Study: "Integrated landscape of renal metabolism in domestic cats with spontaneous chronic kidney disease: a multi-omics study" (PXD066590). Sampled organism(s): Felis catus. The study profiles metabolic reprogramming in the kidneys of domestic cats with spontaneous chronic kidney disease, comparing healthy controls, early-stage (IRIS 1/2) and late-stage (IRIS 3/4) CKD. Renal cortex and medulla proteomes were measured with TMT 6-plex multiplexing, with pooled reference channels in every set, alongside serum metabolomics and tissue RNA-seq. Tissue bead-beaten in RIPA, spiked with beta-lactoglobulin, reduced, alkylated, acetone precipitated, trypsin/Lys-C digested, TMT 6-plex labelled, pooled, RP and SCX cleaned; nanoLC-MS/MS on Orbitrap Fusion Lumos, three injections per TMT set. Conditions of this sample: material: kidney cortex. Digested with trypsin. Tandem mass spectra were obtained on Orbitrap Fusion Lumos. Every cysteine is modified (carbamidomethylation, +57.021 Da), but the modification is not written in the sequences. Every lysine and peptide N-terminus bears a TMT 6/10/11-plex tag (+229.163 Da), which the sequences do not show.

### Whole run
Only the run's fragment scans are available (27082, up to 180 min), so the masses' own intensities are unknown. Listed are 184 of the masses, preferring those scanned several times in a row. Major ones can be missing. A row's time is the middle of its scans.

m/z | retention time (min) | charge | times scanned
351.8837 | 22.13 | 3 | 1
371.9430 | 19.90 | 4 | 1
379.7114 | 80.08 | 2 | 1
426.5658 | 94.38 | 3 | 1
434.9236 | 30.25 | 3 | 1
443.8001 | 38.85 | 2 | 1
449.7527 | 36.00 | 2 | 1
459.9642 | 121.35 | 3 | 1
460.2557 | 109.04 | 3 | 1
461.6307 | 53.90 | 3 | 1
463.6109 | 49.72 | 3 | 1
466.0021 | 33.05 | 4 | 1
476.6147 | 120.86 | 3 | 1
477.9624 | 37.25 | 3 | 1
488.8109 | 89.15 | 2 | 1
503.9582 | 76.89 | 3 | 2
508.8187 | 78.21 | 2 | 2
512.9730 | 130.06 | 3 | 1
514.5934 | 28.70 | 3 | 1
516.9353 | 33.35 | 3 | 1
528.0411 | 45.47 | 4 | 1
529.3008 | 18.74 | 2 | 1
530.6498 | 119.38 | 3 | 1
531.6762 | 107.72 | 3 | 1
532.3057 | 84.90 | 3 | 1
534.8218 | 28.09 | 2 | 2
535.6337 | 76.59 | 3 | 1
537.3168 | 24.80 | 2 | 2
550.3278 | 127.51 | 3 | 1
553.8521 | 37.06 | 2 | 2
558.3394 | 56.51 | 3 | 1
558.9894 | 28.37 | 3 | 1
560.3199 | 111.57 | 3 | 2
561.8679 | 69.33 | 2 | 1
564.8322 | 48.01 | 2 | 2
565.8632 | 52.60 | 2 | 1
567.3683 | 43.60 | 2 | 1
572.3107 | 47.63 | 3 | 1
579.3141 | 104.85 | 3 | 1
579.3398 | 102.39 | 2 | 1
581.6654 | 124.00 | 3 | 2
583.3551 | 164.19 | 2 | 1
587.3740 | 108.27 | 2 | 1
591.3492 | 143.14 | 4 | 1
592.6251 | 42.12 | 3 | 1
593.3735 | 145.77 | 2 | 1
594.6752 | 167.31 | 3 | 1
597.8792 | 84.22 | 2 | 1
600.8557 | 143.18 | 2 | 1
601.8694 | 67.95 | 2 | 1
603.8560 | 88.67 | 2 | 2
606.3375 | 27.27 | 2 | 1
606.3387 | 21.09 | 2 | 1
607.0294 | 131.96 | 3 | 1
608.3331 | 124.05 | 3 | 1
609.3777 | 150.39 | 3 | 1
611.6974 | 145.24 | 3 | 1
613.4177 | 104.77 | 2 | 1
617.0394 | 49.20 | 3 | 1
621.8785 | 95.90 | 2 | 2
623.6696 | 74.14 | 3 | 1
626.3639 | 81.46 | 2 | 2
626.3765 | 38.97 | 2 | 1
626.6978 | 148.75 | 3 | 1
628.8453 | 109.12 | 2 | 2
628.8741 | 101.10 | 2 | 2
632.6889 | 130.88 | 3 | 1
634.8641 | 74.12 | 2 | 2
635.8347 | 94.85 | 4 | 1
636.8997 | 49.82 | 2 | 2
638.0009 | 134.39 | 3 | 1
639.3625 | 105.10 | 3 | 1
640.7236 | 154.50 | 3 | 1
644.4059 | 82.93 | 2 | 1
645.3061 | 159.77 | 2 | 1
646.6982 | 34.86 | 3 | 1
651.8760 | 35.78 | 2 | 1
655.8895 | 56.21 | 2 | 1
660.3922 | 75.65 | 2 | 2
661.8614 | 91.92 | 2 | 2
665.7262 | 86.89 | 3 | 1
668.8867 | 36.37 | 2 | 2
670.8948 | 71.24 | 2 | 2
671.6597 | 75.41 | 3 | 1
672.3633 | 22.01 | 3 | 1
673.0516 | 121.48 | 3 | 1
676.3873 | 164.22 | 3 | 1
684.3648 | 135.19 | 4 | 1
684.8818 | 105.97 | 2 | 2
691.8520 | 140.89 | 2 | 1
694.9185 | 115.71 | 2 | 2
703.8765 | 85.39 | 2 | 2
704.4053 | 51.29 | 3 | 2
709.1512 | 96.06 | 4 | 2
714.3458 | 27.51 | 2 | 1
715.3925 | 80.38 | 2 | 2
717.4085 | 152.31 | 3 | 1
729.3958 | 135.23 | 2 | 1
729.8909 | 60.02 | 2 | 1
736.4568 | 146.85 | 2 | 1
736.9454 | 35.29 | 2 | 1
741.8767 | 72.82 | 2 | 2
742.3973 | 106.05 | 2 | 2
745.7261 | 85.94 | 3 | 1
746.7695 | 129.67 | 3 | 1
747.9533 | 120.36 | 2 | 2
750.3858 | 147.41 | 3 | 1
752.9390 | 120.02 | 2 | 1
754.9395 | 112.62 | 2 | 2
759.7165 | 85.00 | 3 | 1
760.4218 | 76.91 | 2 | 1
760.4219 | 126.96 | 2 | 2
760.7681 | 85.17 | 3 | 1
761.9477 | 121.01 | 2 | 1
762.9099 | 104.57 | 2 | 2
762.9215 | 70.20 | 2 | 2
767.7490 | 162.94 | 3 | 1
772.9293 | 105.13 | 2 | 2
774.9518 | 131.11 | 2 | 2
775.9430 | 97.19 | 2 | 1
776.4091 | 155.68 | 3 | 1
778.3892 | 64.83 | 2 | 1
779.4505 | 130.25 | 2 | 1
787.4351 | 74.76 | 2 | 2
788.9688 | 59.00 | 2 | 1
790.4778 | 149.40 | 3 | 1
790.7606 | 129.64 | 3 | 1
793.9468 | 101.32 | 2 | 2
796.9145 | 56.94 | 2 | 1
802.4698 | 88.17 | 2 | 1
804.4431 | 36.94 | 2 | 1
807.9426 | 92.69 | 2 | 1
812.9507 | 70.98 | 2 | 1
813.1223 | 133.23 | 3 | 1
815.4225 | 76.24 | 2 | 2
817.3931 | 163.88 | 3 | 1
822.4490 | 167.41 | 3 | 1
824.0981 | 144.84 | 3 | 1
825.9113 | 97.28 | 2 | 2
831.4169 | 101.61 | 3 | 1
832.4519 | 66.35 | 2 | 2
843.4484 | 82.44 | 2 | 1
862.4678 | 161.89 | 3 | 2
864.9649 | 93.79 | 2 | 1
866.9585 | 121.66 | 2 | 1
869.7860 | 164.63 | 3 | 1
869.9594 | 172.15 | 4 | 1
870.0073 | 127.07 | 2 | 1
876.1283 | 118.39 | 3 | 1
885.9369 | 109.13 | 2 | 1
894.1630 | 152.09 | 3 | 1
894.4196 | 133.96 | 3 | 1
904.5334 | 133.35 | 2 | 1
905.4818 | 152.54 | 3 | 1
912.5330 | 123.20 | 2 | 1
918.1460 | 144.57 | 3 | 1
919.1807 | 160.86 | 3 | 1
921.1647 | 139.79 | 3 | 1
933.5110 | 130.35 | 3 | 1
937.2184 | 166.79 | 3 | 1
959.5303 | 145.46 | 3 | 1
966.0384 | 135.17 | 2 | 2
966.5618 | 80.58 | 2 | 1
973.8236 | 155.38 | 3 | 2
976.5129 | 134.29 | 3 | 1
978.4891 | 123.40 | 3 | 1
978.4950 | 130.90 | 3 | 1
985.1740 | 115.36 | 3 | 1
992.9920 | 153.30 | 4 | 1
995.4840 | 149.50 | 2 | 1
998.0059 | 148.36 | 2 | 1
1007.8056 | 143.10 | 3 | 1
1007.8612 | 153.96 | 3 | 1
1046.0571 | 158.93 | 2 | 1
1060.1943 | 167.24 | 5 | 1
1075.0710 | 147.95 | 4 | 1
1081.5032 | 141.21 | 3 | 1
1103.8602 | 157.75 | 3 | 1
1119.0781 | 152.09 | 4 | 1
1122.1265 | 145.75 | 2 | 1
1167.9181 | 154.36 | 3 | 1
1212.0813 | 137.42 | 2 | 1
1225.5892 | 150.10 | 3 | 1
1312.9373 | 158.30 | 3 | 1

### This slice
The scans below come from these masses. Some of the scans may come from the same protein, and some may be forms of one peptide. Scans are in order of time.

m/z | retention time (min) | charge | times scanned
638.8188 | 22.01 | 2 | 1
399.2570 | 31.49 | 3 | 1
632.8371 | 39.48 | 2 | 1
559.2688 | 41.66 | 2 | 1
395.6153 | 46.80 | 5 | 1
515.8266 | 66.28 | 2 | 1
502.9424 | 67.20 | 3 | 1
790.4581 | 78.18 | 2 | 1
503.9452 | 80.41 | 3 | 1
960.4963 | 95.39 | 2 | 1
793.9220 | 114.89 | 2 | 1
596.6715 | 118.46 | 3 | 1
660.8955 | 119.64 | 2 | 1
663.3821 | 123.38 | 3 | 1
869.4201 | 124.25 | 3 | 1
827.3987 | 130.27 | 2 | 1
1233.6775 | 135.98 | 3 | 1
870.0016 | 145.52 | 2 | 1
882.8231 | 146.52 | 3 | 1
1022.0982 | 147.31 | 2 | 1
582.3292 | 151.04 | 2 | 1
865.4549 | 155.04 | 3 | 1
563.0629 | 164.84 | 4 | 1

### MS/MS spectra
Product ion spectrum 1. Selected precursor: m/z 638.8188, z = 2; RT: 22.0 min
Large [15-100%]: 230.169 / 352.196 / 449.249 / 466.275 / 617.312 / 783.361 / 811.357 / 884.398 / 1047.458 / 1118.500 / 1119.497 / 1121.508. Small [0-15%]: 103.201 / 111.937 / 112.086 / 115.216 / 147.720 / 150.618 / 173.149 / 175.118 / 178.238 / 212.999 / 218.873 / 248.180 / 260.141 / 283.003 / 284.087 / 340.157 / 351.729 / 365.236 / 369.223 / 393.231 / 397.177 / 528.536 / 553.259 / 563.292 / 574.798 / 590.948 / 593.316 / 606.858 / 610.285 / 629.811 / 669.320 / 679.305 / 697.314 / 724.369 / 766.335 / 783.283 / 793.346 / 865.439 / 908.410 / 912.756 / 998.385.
Possible sequences:
- YCGSNPPPR (confidence 0.99)
Peak labels:
ion	m/z
b5	811.357
y4	466.275
intact tag	230.169
y8	884.398
y4-17	449.249
y3-17	352.196
a5	783.361
b1	393.231
b4	697.314
precursor-18^2	629.811
y7	724.369
y1	175.118
a1	365.236
b6	908.410
b4-18	679.305
b3	610.285
b5-18	793.346
b2	553.259
y5-17	563.292
y3	369.223
a4	669.320
Imm-R-17	112.086

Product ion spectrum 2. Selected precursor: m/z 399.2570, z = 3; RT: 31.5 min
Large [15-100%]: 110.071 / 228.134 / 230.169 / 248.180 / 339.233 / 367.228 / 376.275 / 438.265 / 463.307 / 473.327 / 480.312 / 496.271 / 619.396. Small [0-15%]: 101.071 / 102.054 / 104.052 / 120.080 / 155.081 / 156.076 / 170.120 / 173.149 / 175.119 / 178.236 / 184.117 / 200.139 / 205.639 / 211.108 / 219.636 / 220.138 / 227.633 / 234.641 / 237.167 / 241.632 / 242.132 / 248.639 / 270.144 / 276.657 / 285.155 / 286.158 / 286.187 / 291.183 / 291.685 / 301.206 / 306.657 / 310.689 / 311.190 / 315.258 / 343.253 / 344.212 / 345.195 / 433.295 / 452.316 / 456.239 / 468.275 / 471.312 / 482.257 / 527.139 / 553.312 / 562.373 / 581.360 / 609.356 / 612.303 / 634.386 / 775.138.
Possible sequences:
- HLPGVSK (confidence 0.98)
Peak labels:
ion	m/z
b1	367.228
intact tag	230.169
y1	376.275
y2	463.307
b2	480.312
Imm-H	110.071
y4	619.396
a1	339.233
y3	562.373
b4	634.386
a2	452.316
b1^2	184.117

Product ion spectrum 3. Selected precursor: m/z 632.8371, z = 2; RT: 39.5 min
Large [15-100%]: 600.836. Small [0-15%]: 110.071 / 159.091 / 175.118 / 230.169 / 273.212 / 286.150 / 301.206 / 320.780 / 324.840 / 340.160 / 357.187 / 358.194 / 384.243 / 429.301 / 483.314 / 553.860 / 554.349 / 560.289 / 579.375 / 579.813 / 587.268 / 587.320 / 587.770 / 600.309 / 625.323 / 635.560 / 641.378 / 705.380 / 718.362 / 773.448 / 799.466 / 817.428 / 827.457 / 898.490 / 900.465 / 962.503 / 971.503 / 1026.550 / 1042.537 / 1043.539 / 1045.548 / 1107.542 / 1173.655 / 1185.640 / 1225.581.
Possible sequences:
- AM(ox)VASWAQR (confidence 0.90)
Peak labels:
ion	m/z
precursor-64^2	600.836
intact tag	230.169
y1	175.118
Imm-W	159.091
b5-64	641.378
y8-64	900.465
b7-64	898.490
b6-64	827.457
y2-17	286.150
y6	718.362
y7	817.428
b1	301.206
b2-64	384.243
b4-64	554.349
b3-64	483.314
y3-17	357.187
b5	705.380
a1	273.212
b8-64	1026.550
y4	560.289
b7	962.503

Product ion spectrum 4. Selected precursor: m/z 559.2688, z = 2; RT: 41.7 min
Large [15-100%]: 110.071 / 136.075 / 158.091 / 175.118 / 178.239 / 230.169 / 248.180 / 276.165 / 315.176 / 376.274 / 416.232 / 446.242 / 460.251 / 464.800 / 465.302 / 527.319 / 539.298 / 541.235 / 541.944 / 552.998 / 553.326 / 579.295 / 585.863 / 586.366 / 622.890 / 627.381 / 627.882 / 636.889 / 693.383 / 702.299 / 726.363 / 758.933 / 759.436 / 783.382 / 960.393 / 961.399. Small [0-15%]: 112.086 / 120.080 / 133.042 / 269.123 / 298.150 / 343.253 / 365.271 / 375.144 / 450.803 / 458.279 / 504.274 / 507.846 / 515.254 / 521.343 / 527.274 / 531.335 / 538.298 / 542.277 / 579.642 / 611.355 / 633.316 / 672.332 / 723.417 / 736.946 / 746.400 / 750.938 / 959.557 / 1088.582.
Possible sequences:
- ADYFGCR (confidence 0.90)
Peak labels:
ion	m/z
intact tag	230.169
y1	175.118
b3	579.295
y5	702.299
b2	416.232
b5	783.382
b4	726.363
y1-17	158.091
Imm-Y	136.075
Imm-F	120.080
Imm-R-17	112.086
Imm-C(cam)	133.042
y3-17	375.144

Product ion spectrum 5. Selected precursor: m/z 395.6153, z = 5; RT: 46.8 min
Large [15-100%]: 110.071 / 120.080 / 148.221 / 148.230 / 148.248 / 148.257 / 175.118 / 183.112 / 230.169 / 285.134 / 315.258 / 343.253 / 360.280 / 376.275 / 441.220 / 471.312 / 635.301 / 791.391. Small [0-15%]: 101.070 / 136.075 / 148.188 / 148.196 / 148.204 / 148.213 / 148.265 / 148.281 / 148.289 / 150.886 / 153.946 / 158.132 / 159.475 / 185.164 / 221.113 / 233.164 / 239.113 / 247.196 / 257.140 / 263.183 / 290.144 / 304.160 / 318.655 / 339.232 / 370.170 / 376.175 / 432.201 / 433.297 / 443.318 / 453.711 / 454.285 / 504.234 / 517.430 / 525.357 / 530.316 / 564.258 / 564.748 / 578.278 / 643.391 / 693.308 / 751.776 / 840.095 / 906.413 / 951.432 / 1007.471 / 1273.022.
Possible sequences:
- LQVLFHTDGVGHHER (confidence 0.99)
Peak labels:
ion	m/z
Imm-H	110.071
intact tag	230.169
b1	343.253
b2	471.312
Imm-F	120.080
a1	315.258
y1	175.118
y3	441.220
y5	635.301
y7	791.391
internal FH	285.134
y9^2	504.234
y3^2	221.113
y2	304.160
y8^2	453.711
internal FH-28	257.140
y10-17^2	564.258
y4	578.278
y8	906.413
b2-17	454.285
y9	1007.471
internal HT	239.113
a2	443.318
Imm-Q	101.070

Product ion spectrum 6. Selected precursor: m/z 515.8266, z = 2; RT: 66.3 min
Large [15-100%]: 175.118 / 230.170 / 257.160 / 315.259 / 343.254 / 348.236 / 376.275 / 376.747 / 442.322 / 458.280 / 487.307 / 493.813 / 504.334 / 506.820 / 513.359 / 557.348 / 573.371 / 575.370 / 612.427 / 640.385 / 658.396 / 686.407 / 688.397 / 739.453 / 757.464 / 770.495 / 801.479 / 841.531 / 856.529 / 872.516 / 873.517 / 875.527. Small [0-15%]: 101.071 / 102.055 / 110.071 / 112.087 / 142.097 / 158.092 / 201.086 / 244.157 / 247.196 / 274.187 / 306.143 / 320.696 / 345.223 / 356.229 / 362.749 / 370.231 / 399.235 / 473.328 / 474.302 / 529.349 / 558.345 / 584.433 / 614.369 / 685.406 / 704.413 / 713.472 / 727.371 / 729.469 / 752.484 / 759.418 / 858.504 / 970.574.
Possible sequences:
- IDVTVVR (confidence 0.99)
Peak labels:
ion	m/z
y1	175.118
b5	757.464
b4	658.396
y5	573.371
b2	458.280
intact tag	230.170
b6	856.529
y6	688.397
b1	343.254
b3	557.348
b4-18	640.385
y2-17	257.160
b5-18	739.453
a1	315.259
precursor-18^2	506.820
y1-17	158.092
a5	729.469
y4	474.302
a3	529.349
y3-17	356.229
y2	274.187
Imm-R-17	112.087

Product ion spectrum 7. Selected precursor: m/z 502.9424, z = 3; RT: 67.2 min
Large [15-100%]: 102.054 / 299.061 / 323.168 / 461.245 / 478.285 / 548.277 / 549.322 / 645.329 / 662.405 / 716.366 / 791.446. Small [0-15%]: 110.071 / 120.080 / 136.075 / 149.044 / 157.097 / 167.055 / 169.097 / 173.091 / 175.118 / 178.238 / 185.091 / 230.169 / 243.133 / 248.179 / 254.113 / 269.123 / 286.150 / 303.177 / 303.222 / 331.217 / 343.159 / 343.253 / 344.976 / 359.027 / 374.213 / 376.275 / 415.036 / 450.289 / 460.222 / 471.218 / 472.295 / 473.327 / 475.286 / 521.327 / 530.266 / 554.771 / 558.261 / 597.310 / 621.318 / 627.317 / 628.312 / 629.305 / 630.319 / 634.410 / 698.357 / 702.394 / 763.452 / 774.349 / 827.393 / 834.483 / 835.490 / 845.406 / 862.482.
Possible sequences:
- TFALEAPSSAQR (confidence 0.99)
Peak labels:
ion	m/z
y6	645.329
b3	549.322
b4	662.405
b5	791.446
y5	548.277
y6^2	323.168
b2	478.285
Imm-E	102.054
y4	461.245
y7	716.366
y1	175.118
b6	862.482
intact tag	230.169
a3	521.327
a5	763.452
y8	845.406
b1	331.217
y6-18	627.317
a4	634.410
internal PS-28	157.097
internal PS	185.091
y3	374.213
internal LE	243.133
y2-17	286.150
a2	450.289
internal PSSAQ	471.218
y5-18	530.266
Imm-F	120.080
y8-18	827.393
a1	303.222
internal APSS	343.159
internal AP	169.097
y2	303.177
y7-18	698.357

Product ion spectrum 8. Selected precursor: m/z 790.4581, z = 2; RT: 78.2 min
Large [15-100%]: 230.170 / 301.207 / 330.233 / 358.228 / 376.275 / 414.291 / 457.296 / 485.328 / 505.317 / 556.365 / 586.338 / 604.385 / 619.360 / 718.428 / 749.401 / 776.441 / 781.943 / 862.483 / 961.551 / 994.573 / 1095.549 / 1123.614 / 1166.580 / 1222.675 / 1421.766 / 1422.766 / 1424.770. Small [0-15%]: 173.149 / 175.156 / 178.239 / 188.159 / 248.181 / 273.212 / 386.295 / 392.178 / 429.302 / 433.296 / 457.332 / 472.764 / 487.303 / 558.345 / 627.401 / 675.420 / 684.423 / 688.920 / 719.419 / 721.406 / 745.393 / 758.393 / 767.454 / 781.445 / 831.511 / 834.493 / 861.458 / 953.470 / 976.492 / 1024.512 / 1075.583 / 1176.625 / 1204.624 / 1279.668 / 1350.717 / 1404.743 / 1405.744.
Possible sequences:
- QVEYLVNEK (confidence 0.99)
Peak labels:
ion	m/z
intact tag	230.170
y1	376.275
b1	358.228
b4	749.401
b3	586.338
b5	862.483
y3	619.360
y4	718.428
y6	994.573
b2	457.296
b6	961.551
y7	1123.614
precursor-17^2	781.943
a1	330.233
y8	1222.675
y2	505.317
y5	831.511
precursor-18^2	781.445
a5	834.493
a4	721.406
a2	429.302
a3	558.345
internal VEY	392.178
y2-18	487.303

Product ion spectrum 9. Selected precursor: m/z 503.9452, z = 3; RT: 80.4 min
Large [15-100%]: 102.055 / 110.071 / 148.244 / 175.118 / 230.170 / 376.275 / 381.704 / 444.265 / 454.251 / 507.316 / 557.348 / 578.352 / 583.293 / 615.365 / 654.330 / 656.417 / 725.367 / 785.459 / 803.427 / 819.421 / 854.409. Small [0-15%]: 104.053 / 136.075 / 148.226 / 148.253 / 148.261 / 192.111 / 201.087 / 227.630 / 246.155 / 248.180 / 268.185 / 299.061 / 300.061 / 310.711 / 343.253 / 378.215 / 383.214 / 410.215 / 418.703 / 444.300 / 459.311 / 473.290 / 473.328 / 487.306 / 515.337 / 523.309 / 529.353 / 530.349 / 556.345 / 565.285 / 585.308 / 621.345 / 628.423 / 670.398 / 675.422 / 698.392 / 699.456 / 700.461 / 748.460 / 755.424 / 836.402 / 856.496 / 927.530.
Possible sequences:
- VDLVEAAEAHAR (confidence 0.99)
Peak labels:
ion	m/z
b3	557.348
b2	444.265
b4	656.417
b5	785.459
y7	725.367
y6	654.330
y8	854.409
y5	583.293
y4	454.251
Imm-H	110.071
intact tag	230.170
Imm-E	102.055
y1	175.118
a4	628.423
y3	383.214
b6	856.496
y8-18	836.402
y2	246.155
y3^2	192.111
y4^2	227.630
a3	529.353
b7	927.530
y5-18	565.285
y8-18^2	418.703
internal EA	201.087

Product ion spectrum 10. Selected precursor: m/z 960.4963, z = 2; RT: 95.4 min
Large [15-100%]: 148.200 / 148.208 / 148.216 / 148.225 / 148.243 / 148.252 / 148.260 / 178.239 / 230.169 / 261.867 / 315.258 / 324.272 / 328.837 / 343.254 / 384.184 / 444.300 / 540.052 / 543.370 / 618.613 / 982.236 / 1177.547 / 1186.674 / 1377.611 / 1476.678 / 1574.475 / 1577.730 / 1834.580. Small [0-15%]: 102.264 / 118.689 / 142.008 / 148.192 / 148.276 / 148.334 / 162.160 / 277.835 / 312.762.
Possible sequences:
- ITVAEQNCVFQPER (confidence 0.90)
Peak labels:
ion	m/z
intact tag	230.169
y13	1577.730
b2	444.300
y11	1377.611
a1	315.258
b3	543.370
y9	1177.547
y3-17	384.184
b1	343.254
y12	1476.678

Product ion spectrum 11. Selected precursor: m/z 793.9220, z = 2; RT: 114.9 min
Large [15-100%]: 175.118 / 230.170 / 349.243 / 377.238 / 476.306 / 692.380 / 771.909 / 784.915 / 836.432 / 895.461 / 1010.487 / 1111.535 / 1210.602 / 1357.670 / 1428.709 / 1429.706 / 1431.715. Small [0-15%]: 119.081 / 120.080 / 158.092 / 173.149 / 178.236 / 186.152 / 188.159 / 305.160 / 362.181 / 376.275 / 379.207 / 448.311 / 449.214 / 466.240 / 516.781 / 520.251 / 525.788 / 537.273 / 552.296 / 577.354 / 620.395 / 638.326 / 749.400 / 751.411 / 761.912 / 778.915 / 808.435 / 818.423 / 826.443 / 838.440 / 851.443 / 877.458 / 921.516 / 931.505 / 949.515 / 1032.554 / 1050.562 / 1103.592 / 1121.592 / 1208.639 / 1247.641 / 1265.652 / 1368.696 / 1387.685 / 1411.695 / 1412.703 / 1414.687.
Possible sequences:
- FVTDGSLTASGFR (confidence 0.99)
Peak labels:
ion	m/z
y9	895.461
intact tag	230.170
b1	377.238
b4	692.380
y11	1111.535
y12	1210.602
b6	836.432
y1	175.118
a1	349.243
b2	476.306
precursor-18^2	784.915
y10	1010.487
b7	949.515
Imm-F	120.080
b8	1050.562
b3	577.354
a2	448.311
y4-17	449.214
b6-18	818.423
b8-18	1032.554
y1-17	158.092
y2-17	305.160
b5	749.400
b9	1121.592
y3-17	362.181
b10	1208.639
y5	537.273
b9-18	1103.592
b11	1265.652
y5-17	520.251
y4	466.240
y6	638.326
y8	838.440
b7-18	931.505
a6	808.435
y7	751.411
b11-18	1247.641
y3	379.207
a7	921.516

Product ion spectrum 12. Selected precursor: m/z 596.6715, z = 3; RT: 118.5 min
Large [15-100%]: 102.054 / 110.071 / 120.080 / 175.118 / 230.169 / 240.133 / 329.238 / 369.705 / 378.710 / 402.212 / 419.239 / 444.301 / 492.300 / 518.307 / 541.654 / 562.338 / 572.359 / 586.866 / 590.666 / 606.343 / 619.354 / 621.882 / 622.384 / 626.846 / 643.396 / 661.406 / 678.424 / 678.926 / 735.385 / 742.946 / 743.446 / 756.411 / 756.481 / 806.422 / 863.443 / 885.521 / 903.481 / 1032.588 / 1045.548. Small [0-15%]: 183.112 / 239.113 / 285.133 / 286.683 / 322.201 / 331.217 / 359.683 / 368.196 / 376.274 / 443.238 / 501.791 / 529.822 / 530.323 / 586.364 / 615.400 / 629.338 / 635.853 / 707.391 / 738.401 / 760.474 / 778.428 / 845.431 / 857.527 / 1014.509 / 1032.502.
Possible sequences:
- TLQALEFHTVPFR (confidence 0.99)
Peak labels:
ion	m/z
Imm-F	120.080
y5	619.354
b6	885.521
b4	643.396
Imm-H	110.071
b3	572.359
y6	756.411
b5	756.481
y3	419.239
b7	1032.588
y7	903.481
y4	518.307
intact tag	230.169
y6-18^2	369.705
b2	444.301
y6^2	378.710
y3-17	402.212
y1	175.118
b9-18^2	626.846
precursor-18^3	590.666
Imm-E	102.054
internal FH	285.133
b9^2	635.853
a6	857.527
internal HT	239.113
y7-18^2	443.238
y6-18	738.401
b1	331.217
a4	615.400
y8-18	1014.509

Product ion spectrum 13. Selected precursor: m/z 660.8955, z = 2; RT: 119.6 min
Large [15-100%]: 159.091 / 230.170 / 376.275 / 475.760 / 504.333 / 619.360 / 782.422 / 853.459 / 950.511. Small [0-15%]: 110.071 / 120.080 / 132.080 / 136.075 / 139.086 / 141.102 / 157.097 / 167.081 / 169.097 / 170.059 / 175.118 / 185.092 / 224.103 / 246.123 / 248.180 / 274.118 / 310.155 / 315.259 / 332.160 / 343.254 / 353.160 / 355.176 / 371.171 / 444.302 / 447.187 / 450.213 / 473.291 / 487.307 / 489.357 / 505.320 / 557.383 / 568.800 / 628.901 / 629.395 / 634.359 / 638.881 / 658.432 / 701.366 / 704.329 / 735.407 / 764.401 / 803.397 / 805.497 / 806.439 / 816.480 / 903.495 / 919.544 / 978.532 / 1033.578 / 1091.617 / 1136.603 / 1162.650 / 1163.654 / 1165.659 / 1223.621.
Possible sequences:
- ITLTFNNLR (confidence 0.90)
Peak labels:
ion	m/z
intact tag	230.170
Imm-F	120.080
y8	978.532
y1	175.118
b1	343.254
a1	315.259
b2	444.302
b7	1033.578
b4	658.432
b5	805.497
y6	764.401
b6	919.544
b3	557.383

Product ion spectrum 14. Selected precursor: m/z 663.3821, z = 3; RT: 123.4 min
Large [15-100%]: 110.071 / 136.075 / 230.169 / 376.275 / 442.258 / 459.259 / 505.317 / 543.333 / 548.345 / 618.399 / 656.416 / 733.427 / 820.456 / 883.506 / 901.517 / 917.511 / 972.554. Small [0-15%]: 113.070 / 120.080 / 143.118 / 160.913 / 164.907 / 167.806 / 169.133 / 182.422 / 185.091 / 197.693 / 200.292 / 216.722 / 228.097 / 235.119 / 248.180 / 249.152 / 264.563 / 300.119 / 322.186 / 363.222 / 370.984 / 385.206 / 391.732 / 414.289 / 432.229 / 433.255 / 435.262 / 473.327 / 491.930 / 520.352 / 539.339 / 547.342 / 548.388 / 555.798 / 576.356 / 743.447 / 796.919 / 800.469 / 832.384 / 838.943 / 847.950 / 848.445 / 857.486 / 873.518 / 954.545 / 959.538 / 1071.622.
Possible sequences:
- ALELSGTAVPSDLEK (confidence 0.99)
Peak labels:
ion	m/z
y6	917.511
y1	376.275
intact tag	230.169
b8	972.554
b4	656.416
y2	505.317
b7	901.517
b3	543.333
y5	820.456
b7-18	883.506
y4	733.427
y6^2	459.259
y3	618.399
b8-18	954.545
b9	1071.622
b6	800.469
b5	743.447
internal PSD	300.119
a7	873.518
b2	414.289
internal PS	185.091

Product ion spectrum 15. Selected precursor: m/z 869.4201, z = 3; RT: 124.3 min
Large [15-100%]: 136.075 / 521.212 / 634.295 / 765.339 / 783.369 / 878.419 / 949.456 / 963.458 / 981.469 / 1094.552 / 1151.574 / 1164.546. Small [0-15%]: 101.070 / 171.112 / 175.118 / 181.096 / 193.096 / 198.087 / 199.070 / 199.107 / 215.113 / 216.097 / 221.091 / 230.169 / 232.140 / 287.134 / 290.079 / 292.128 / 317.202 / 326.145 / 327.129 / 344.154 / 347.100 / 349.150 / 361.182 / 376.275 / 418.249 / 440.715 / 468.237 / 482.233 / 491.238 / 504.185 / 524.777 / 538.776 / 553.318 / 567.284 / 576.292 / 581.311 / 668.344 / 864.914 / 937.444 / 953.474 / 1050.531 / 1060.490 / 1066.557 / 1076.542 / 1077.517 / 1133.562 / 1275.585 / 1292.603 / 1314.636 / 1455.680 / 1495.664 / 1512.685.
Possible sequences:
- STYSDPTIGYQSQALMLCEGR (confidence 0.99)
Peak labels:
ion	m/z
b5	783.369
b7	981.469
y10	1164.546
y6	765.339
b7-18	963.458
y8	949.456
Imm-Y	136.075
y7	878.419
b9	1151.574
y5	634.295
y4	521.212
b8	1094.552
y11	1292.603
y13	1512.685
y2	232.140
y9	1077.517
intact tag	230.169
internal GY-28	193.096
b4	668.344
b3	581.311
y3^2	181.096
internal YQ	292.128
a8	1066.557
b10	1314.636
b2	418.249
y11-17	1275.585
internal QS	216.097
internal GY	221.091
b8-18	1076.542
Imm-Q	101.070
internal IG	171.112
a7	953.474
y1	175.118
internal GYQ	349.150
internal SQA	287.134
b1	317.202
y3-17	344.154
internal CE	290.079
y9-17	1060.490
a3	553.318
b9-18	1133.562
y3	361.182
internal QS-18	198.087
y13-17	1495.664
internal PT	199.107
y2-17	215.113
internal CEG	347.100
y4-17	504.185

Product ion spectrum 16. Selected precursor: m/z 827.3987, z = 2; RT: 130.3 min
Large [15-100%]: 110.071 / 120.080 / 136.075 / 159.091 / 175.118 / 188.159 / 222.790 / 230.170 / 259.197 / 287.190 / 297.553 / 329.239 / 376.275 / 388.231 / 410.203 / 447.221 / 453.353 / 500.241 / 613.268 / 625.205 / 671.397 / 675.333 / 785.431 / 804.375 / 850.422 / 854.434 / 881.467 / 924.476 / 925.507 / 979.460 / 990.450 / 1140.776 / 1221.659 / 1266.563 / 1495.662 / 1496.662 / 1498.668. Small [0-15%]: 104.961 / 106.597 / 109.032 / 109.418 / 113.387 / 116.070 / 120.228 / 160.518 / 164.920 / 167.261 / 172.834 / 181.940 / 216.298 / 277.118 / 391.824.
Possible sequences:
- GCIDEWFEVNR (confidence 0.99)
Peak labels:
ion	m/z
intact tag	230.170
y7	979.460
b4	675.333
b6	990.450
y1	175.118
b5	804.375
b8	1266.563
Imm-F	120.080
Imm-W	159.091
b2	447.221
y6	850.422
y3	388.231
y4-17	500.241
a1	259.197
b1	287.190
internal FE	277.118

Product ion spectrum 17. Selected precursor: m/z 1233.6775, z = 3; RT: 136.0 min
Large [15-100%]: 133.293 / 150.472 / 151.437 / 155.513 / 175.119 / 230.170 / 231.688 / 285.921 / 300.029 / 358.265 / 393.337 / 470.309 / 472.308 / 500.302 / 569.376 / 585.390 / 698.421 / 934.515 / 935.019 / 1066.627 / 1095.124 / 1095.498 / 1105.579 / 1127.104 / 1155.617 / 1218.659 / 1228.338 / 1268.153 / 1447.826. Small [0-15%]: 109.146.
Possible sequences:
- GVNIGGAGSYIYEKPSAEGPQVTGPIEVPVVR (confidence 0.90)
Peak labels:
ion	m/z
intact tag	230.170
b3	500.302
a2	358.265
y5	569.376
y14	1447.826
y4	470.309
y19^2	1095.124
b10	1105.579
b11	1218.659
y1	175.119
b14^2	934.515
y10	1066.627
a3	472.308
y6	698.421

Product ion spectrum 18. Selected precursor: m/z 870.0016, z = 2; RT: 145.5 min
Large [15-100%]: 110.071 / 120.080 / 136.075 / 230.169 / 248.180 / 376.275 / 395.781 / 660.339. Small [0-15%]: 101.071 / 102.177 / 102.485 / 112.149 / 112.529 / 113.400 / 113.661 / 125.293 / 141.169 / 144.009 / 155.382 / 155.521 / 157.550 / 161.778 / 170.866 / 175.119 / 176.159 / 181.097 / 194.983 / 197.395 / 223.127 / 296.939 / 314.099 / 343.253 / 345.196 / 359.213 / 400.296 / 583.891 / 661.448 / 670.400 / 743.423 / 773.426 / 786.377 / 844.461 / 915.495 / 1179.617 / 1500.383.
Possible sequences:
- DLSDLAAYTALK (confidence 0.99)
Peak labels:
ion	m/z
intact tag	230.169
y1	376.275
b4	660.339
Imm-Y	136.075
b5	773.426
b6	844.461
y4	661.448
b1	345.196
b7	915.495
b9	1179.617

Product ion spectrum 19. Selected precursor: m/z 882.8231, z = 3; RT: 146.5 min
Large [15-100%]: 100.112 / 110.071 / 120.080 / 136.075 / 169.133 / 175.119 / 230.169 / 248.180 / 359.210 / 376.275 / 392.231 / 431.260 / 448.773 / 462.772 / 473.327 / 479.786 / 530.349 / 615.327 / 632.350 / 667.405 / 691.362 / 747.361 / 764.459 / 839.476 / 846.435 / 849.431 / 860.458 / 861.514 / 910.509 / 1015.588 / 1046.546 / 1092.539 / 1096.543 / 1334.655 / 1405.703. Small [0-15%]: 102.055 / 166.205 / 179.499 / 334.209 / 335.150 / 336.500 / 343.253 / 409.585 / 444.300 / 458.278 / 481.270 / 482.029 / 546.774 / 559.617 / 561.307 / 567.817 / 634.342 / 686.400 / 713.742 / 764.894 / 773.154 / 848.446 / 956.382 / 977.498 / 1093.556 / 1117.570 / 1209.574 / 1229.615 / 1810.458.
Possible sequences:
- EVINYEDIEALIGPPPHGPK (confidence 0.99)
Peak labels:
ion	m/z
intact tag	230.169
b7	1092.539
y3	530.349
Imm-H	110.071
y1	376.275
y6^2	431.260
Imm-Y	136.075
y4	667.405
y2	473.327
y5	764.459
b1	359.210
y6	861.514
y8	1015.588
y7^2	479.786
b9	1334.655
b10	1405.703
b2	458.278
Imm-E	102.055
y4^2	334.209
b6	977.498

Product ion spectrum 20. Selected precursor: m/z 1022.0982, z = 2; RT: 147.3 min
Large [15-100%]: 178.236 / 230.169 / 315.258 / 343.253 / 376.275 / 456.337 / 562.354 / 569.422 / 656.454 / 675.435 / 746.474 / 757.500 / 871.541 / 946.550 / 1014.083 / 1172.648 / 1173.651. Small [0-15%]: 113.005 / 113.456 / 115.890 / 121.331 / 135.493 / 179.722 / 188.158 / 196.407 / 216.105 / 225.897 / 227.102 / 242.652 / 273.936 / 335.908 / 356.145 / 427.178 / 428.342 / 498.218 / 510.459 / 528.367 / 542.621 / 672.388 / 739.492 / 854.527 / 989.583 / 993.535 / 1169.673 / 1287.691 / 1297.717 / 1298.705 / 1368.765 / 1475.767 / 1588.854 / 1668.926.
Possible sequences:
- LILSTNPEAEALWK (confidence 0.99)
Peak labels:
ion	m/z
b1	343.253
intact tag	230.169
b2	456.337
y2	562.354
y1	376.275
b3	569.422
b6	871.541
y8+i	1173.651
y8	1172.648
b4	656.454
y4	746.474
a1	315.258
b5	757.500
y3	675.435
y6	946.550
b5-18	739.492
internal PE	227.102
b10	1297.717
a2	428.342
internal PEAEA	498.218
b11	1368.765
internal PEAE	427.178

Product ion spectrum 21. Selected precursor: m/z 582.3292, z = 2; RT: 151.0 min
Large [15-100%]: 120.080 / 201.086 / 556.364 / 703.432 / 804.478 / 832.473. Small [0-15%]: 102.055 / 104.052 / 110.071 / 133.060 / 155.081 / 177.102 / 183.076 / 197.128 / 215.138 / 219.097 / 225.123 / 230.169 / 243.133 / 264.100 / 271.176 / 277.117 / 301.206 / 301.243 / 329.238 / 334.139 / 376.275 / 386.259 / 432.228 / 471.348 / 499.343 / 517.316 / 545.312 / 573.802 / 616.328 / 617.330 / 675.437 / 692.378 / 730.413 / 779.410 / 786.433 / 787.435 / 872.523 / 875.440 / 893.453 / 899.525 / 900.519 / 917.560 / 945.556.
Possible sequences:
- VGLGFELEA (confidence 0.99)
Peak labels:
ion	m/z
b6	832.473
b4	556.364
b5	703.432
y2-18	201.086
a6	804.478
Imm-F	120.080
b7	945.556
Imm-E	102.055
a5	675.437
b3	499.343
internal EL	243.133
internal EL-28	215.138
intact tag	230.169
b1	329.238
a7	917.560
b2	386.259
a1	301.243
a3	471.348
internal FE	277.117
y2	219.097
internal EL-18	225.123
internal GFE	334.139

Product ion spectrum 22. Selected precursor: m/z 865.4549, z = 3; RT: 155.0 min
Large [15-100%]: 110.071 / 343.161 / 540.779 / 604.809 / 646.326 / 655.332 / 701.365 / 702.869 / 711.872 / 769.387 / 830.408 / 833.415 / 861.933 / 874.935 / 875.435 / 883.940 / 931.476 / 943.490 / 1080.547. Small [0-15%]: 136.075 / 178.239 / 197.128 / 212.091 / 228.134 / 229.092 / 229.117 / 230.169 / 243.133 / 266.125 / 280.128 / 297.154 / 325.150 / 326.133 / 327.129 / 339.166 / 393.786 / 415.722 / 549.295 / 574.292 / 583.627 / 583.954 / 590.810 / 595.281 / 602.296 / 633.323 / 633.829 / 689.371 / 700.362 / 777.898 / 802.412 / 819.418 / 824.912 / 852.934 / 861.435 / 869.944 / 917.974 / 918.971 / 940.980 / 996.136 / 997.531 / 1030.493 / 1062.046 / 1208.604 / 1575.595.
Possible sequences:
- EENVEIHQTLDQTLLELNNL (confidence 0.99)
Peak labels:
ion	m/z
b13-18^2+i	875.435
b13-18^2	874.935
b11^2	769.387
b5	830.408
b6	943.490
b13^2	883.940
b12^2	833.415
b9^2	655.332
b8^2	604.809
b7	1080.547
b14-18^2	931.476
b7^2	540.779
b10^2	711.872
Imm-H	110.071
b9-18^2	646.326
y3-17	343.161
b10-18^2	702.869
b4	701.365
intact tag	230.169
internal EI	243.133
b3	602.296
y2-17	229.117
internal NN	229.092
internal HQ	266.125
b8	1208.604
y2-18	228.134
a5	802.412

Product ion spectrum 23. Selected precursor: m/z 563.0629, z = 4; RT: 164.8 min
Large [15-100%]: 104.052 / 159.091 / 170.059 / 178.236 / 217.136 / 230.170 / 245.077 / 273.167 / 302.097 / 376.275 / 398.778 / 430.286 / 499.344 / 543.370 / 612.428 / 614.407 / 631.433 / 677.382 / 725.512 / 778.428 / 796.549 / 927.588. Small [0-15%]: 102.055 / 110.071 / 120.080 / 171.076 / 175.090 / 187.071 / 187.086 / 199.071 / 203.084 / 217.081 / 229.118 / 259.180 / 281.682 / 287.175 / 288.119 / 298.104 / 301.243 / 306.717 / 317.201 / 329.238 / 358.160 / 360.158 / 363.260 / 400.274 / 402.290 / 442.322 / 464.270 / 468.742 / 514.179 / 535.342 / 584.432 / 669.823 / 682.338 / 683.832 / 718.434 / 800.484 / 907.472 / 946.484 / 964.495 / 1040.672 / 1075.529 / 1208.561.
Possible sequences:
- VLGILAMIDEGETDWK picked at isotope +1 (confidence 0.99)
Peak labels:
ion	m/z
b4	612.428
y1	376.275
b6	796.549
b3	499.344
b5	725.512
Imm-W	159.091
b7	927.588
y3	677.382
y2-17^2	273.167
intact tag	230.170
y4	778.428
internal DE	245.077
Imm-M	104.052
internal DEG	302.097
internal TD	217.081
a4	584.432
y6	964.495
b2	442.322
b1	329.238
internal ID	229.118
y6-18	946.484
internal AM	203.084
y8	1208.561
internal MID	360.158
internal EG	187.071
Imm-E	102.055
b8	1040.672
internal IDE	358.160
y5	907.472
internal GET	288.119
a1	301.243
y7-18	1075.529
internal AM-28	175.090
y2^2	281.682
internal TD-18	199.071

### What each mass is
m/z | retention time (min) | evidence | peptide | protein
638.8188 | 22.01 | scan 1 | YCGSNPPPR | CUBN
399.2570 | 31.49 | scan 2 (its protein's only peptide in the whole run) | HLPGVSK | PGAM5 (rests on one peptide)
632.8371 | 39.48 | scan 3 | AM(ox)VASWAQR | NQO2
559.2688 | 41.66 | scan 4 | ADYFGCR | LAMA5
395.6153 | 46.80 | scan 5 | LQVLFHTDGVGHHER | CUBN
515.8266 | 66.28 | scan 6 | IDVTVVR | CUBN
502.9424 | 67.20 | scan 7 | TFALEAPSSAQR | CUBN
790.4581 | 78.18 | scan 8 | QVEYLVNEK | GOT1
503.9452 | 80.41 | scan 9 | VDLVEAAEAHAR | LAMA5
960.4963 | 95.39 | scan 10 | ITVAEQNCVFQPER | UBA7
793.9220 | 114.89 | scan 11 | FVTDGSLTASGFR | CUBN
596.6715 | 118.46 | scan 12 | TLQALEFHTVPFR | LGALS3BP
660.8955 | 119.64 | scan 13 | ITLTFNNLR | CUBN
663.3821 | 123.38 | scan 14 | ALELSGTAVPSDLEK | DDX46
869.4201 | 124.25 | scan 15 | STYSDPTIGYQSQALMLCEGR | LGALS3BP
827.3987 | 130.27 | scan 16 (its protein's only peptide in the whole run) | GCIDEWFEVNR | ZNRF2 (rests on one peptide)
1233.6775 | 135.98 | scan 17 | GVNIGGAGSYIYEKPSAEGPQVTGPIEVPVVR | CRIP2
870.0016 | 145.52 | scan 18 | DLSDLAAYTALK | LAMA5
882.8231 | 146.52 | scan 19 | EVINYEDIEALIGPPPHGPK | SPG7
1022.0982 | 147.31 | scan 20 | LILSTNPEAEALWK | LGALS3BP
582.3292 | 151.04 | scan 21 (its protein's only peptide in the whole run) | VGLGFELEA | VDAC3 (rests on one peptide)
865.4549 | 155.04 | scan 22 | EENVEIHQTLDQTLLELNNL | TPM2
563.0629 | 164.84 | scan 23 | VLGILAMIDEGETDWK picked at isotope +1 | PPA1

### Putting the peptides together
- Scans 1, 5, 6, 7, 11 and 13: 6 peptides of Cubilin (CUBN, A0ABI7YTC7). These scans cover residues 796-802, 1120-1128, 1363-1377, 2427-2439, 2487-2495 and 3200-3211 of its 3620 residues.
- Scans 4, 9 and 18: 3 peptides of Laminin subunit alpha 5 (LAMA5, A0ABI7WF80). These scans cover residues 821-827, 2479-2490 and 2749-2760 of its 3813 residues.
- Scans 12, 15 and 20: 3 peptides of Galectin-3-binding protein (LGALS3BP, A0ABI7Y9R3). These scans cover residues 176-189, 379-391 and 486-506 of its 562 residues.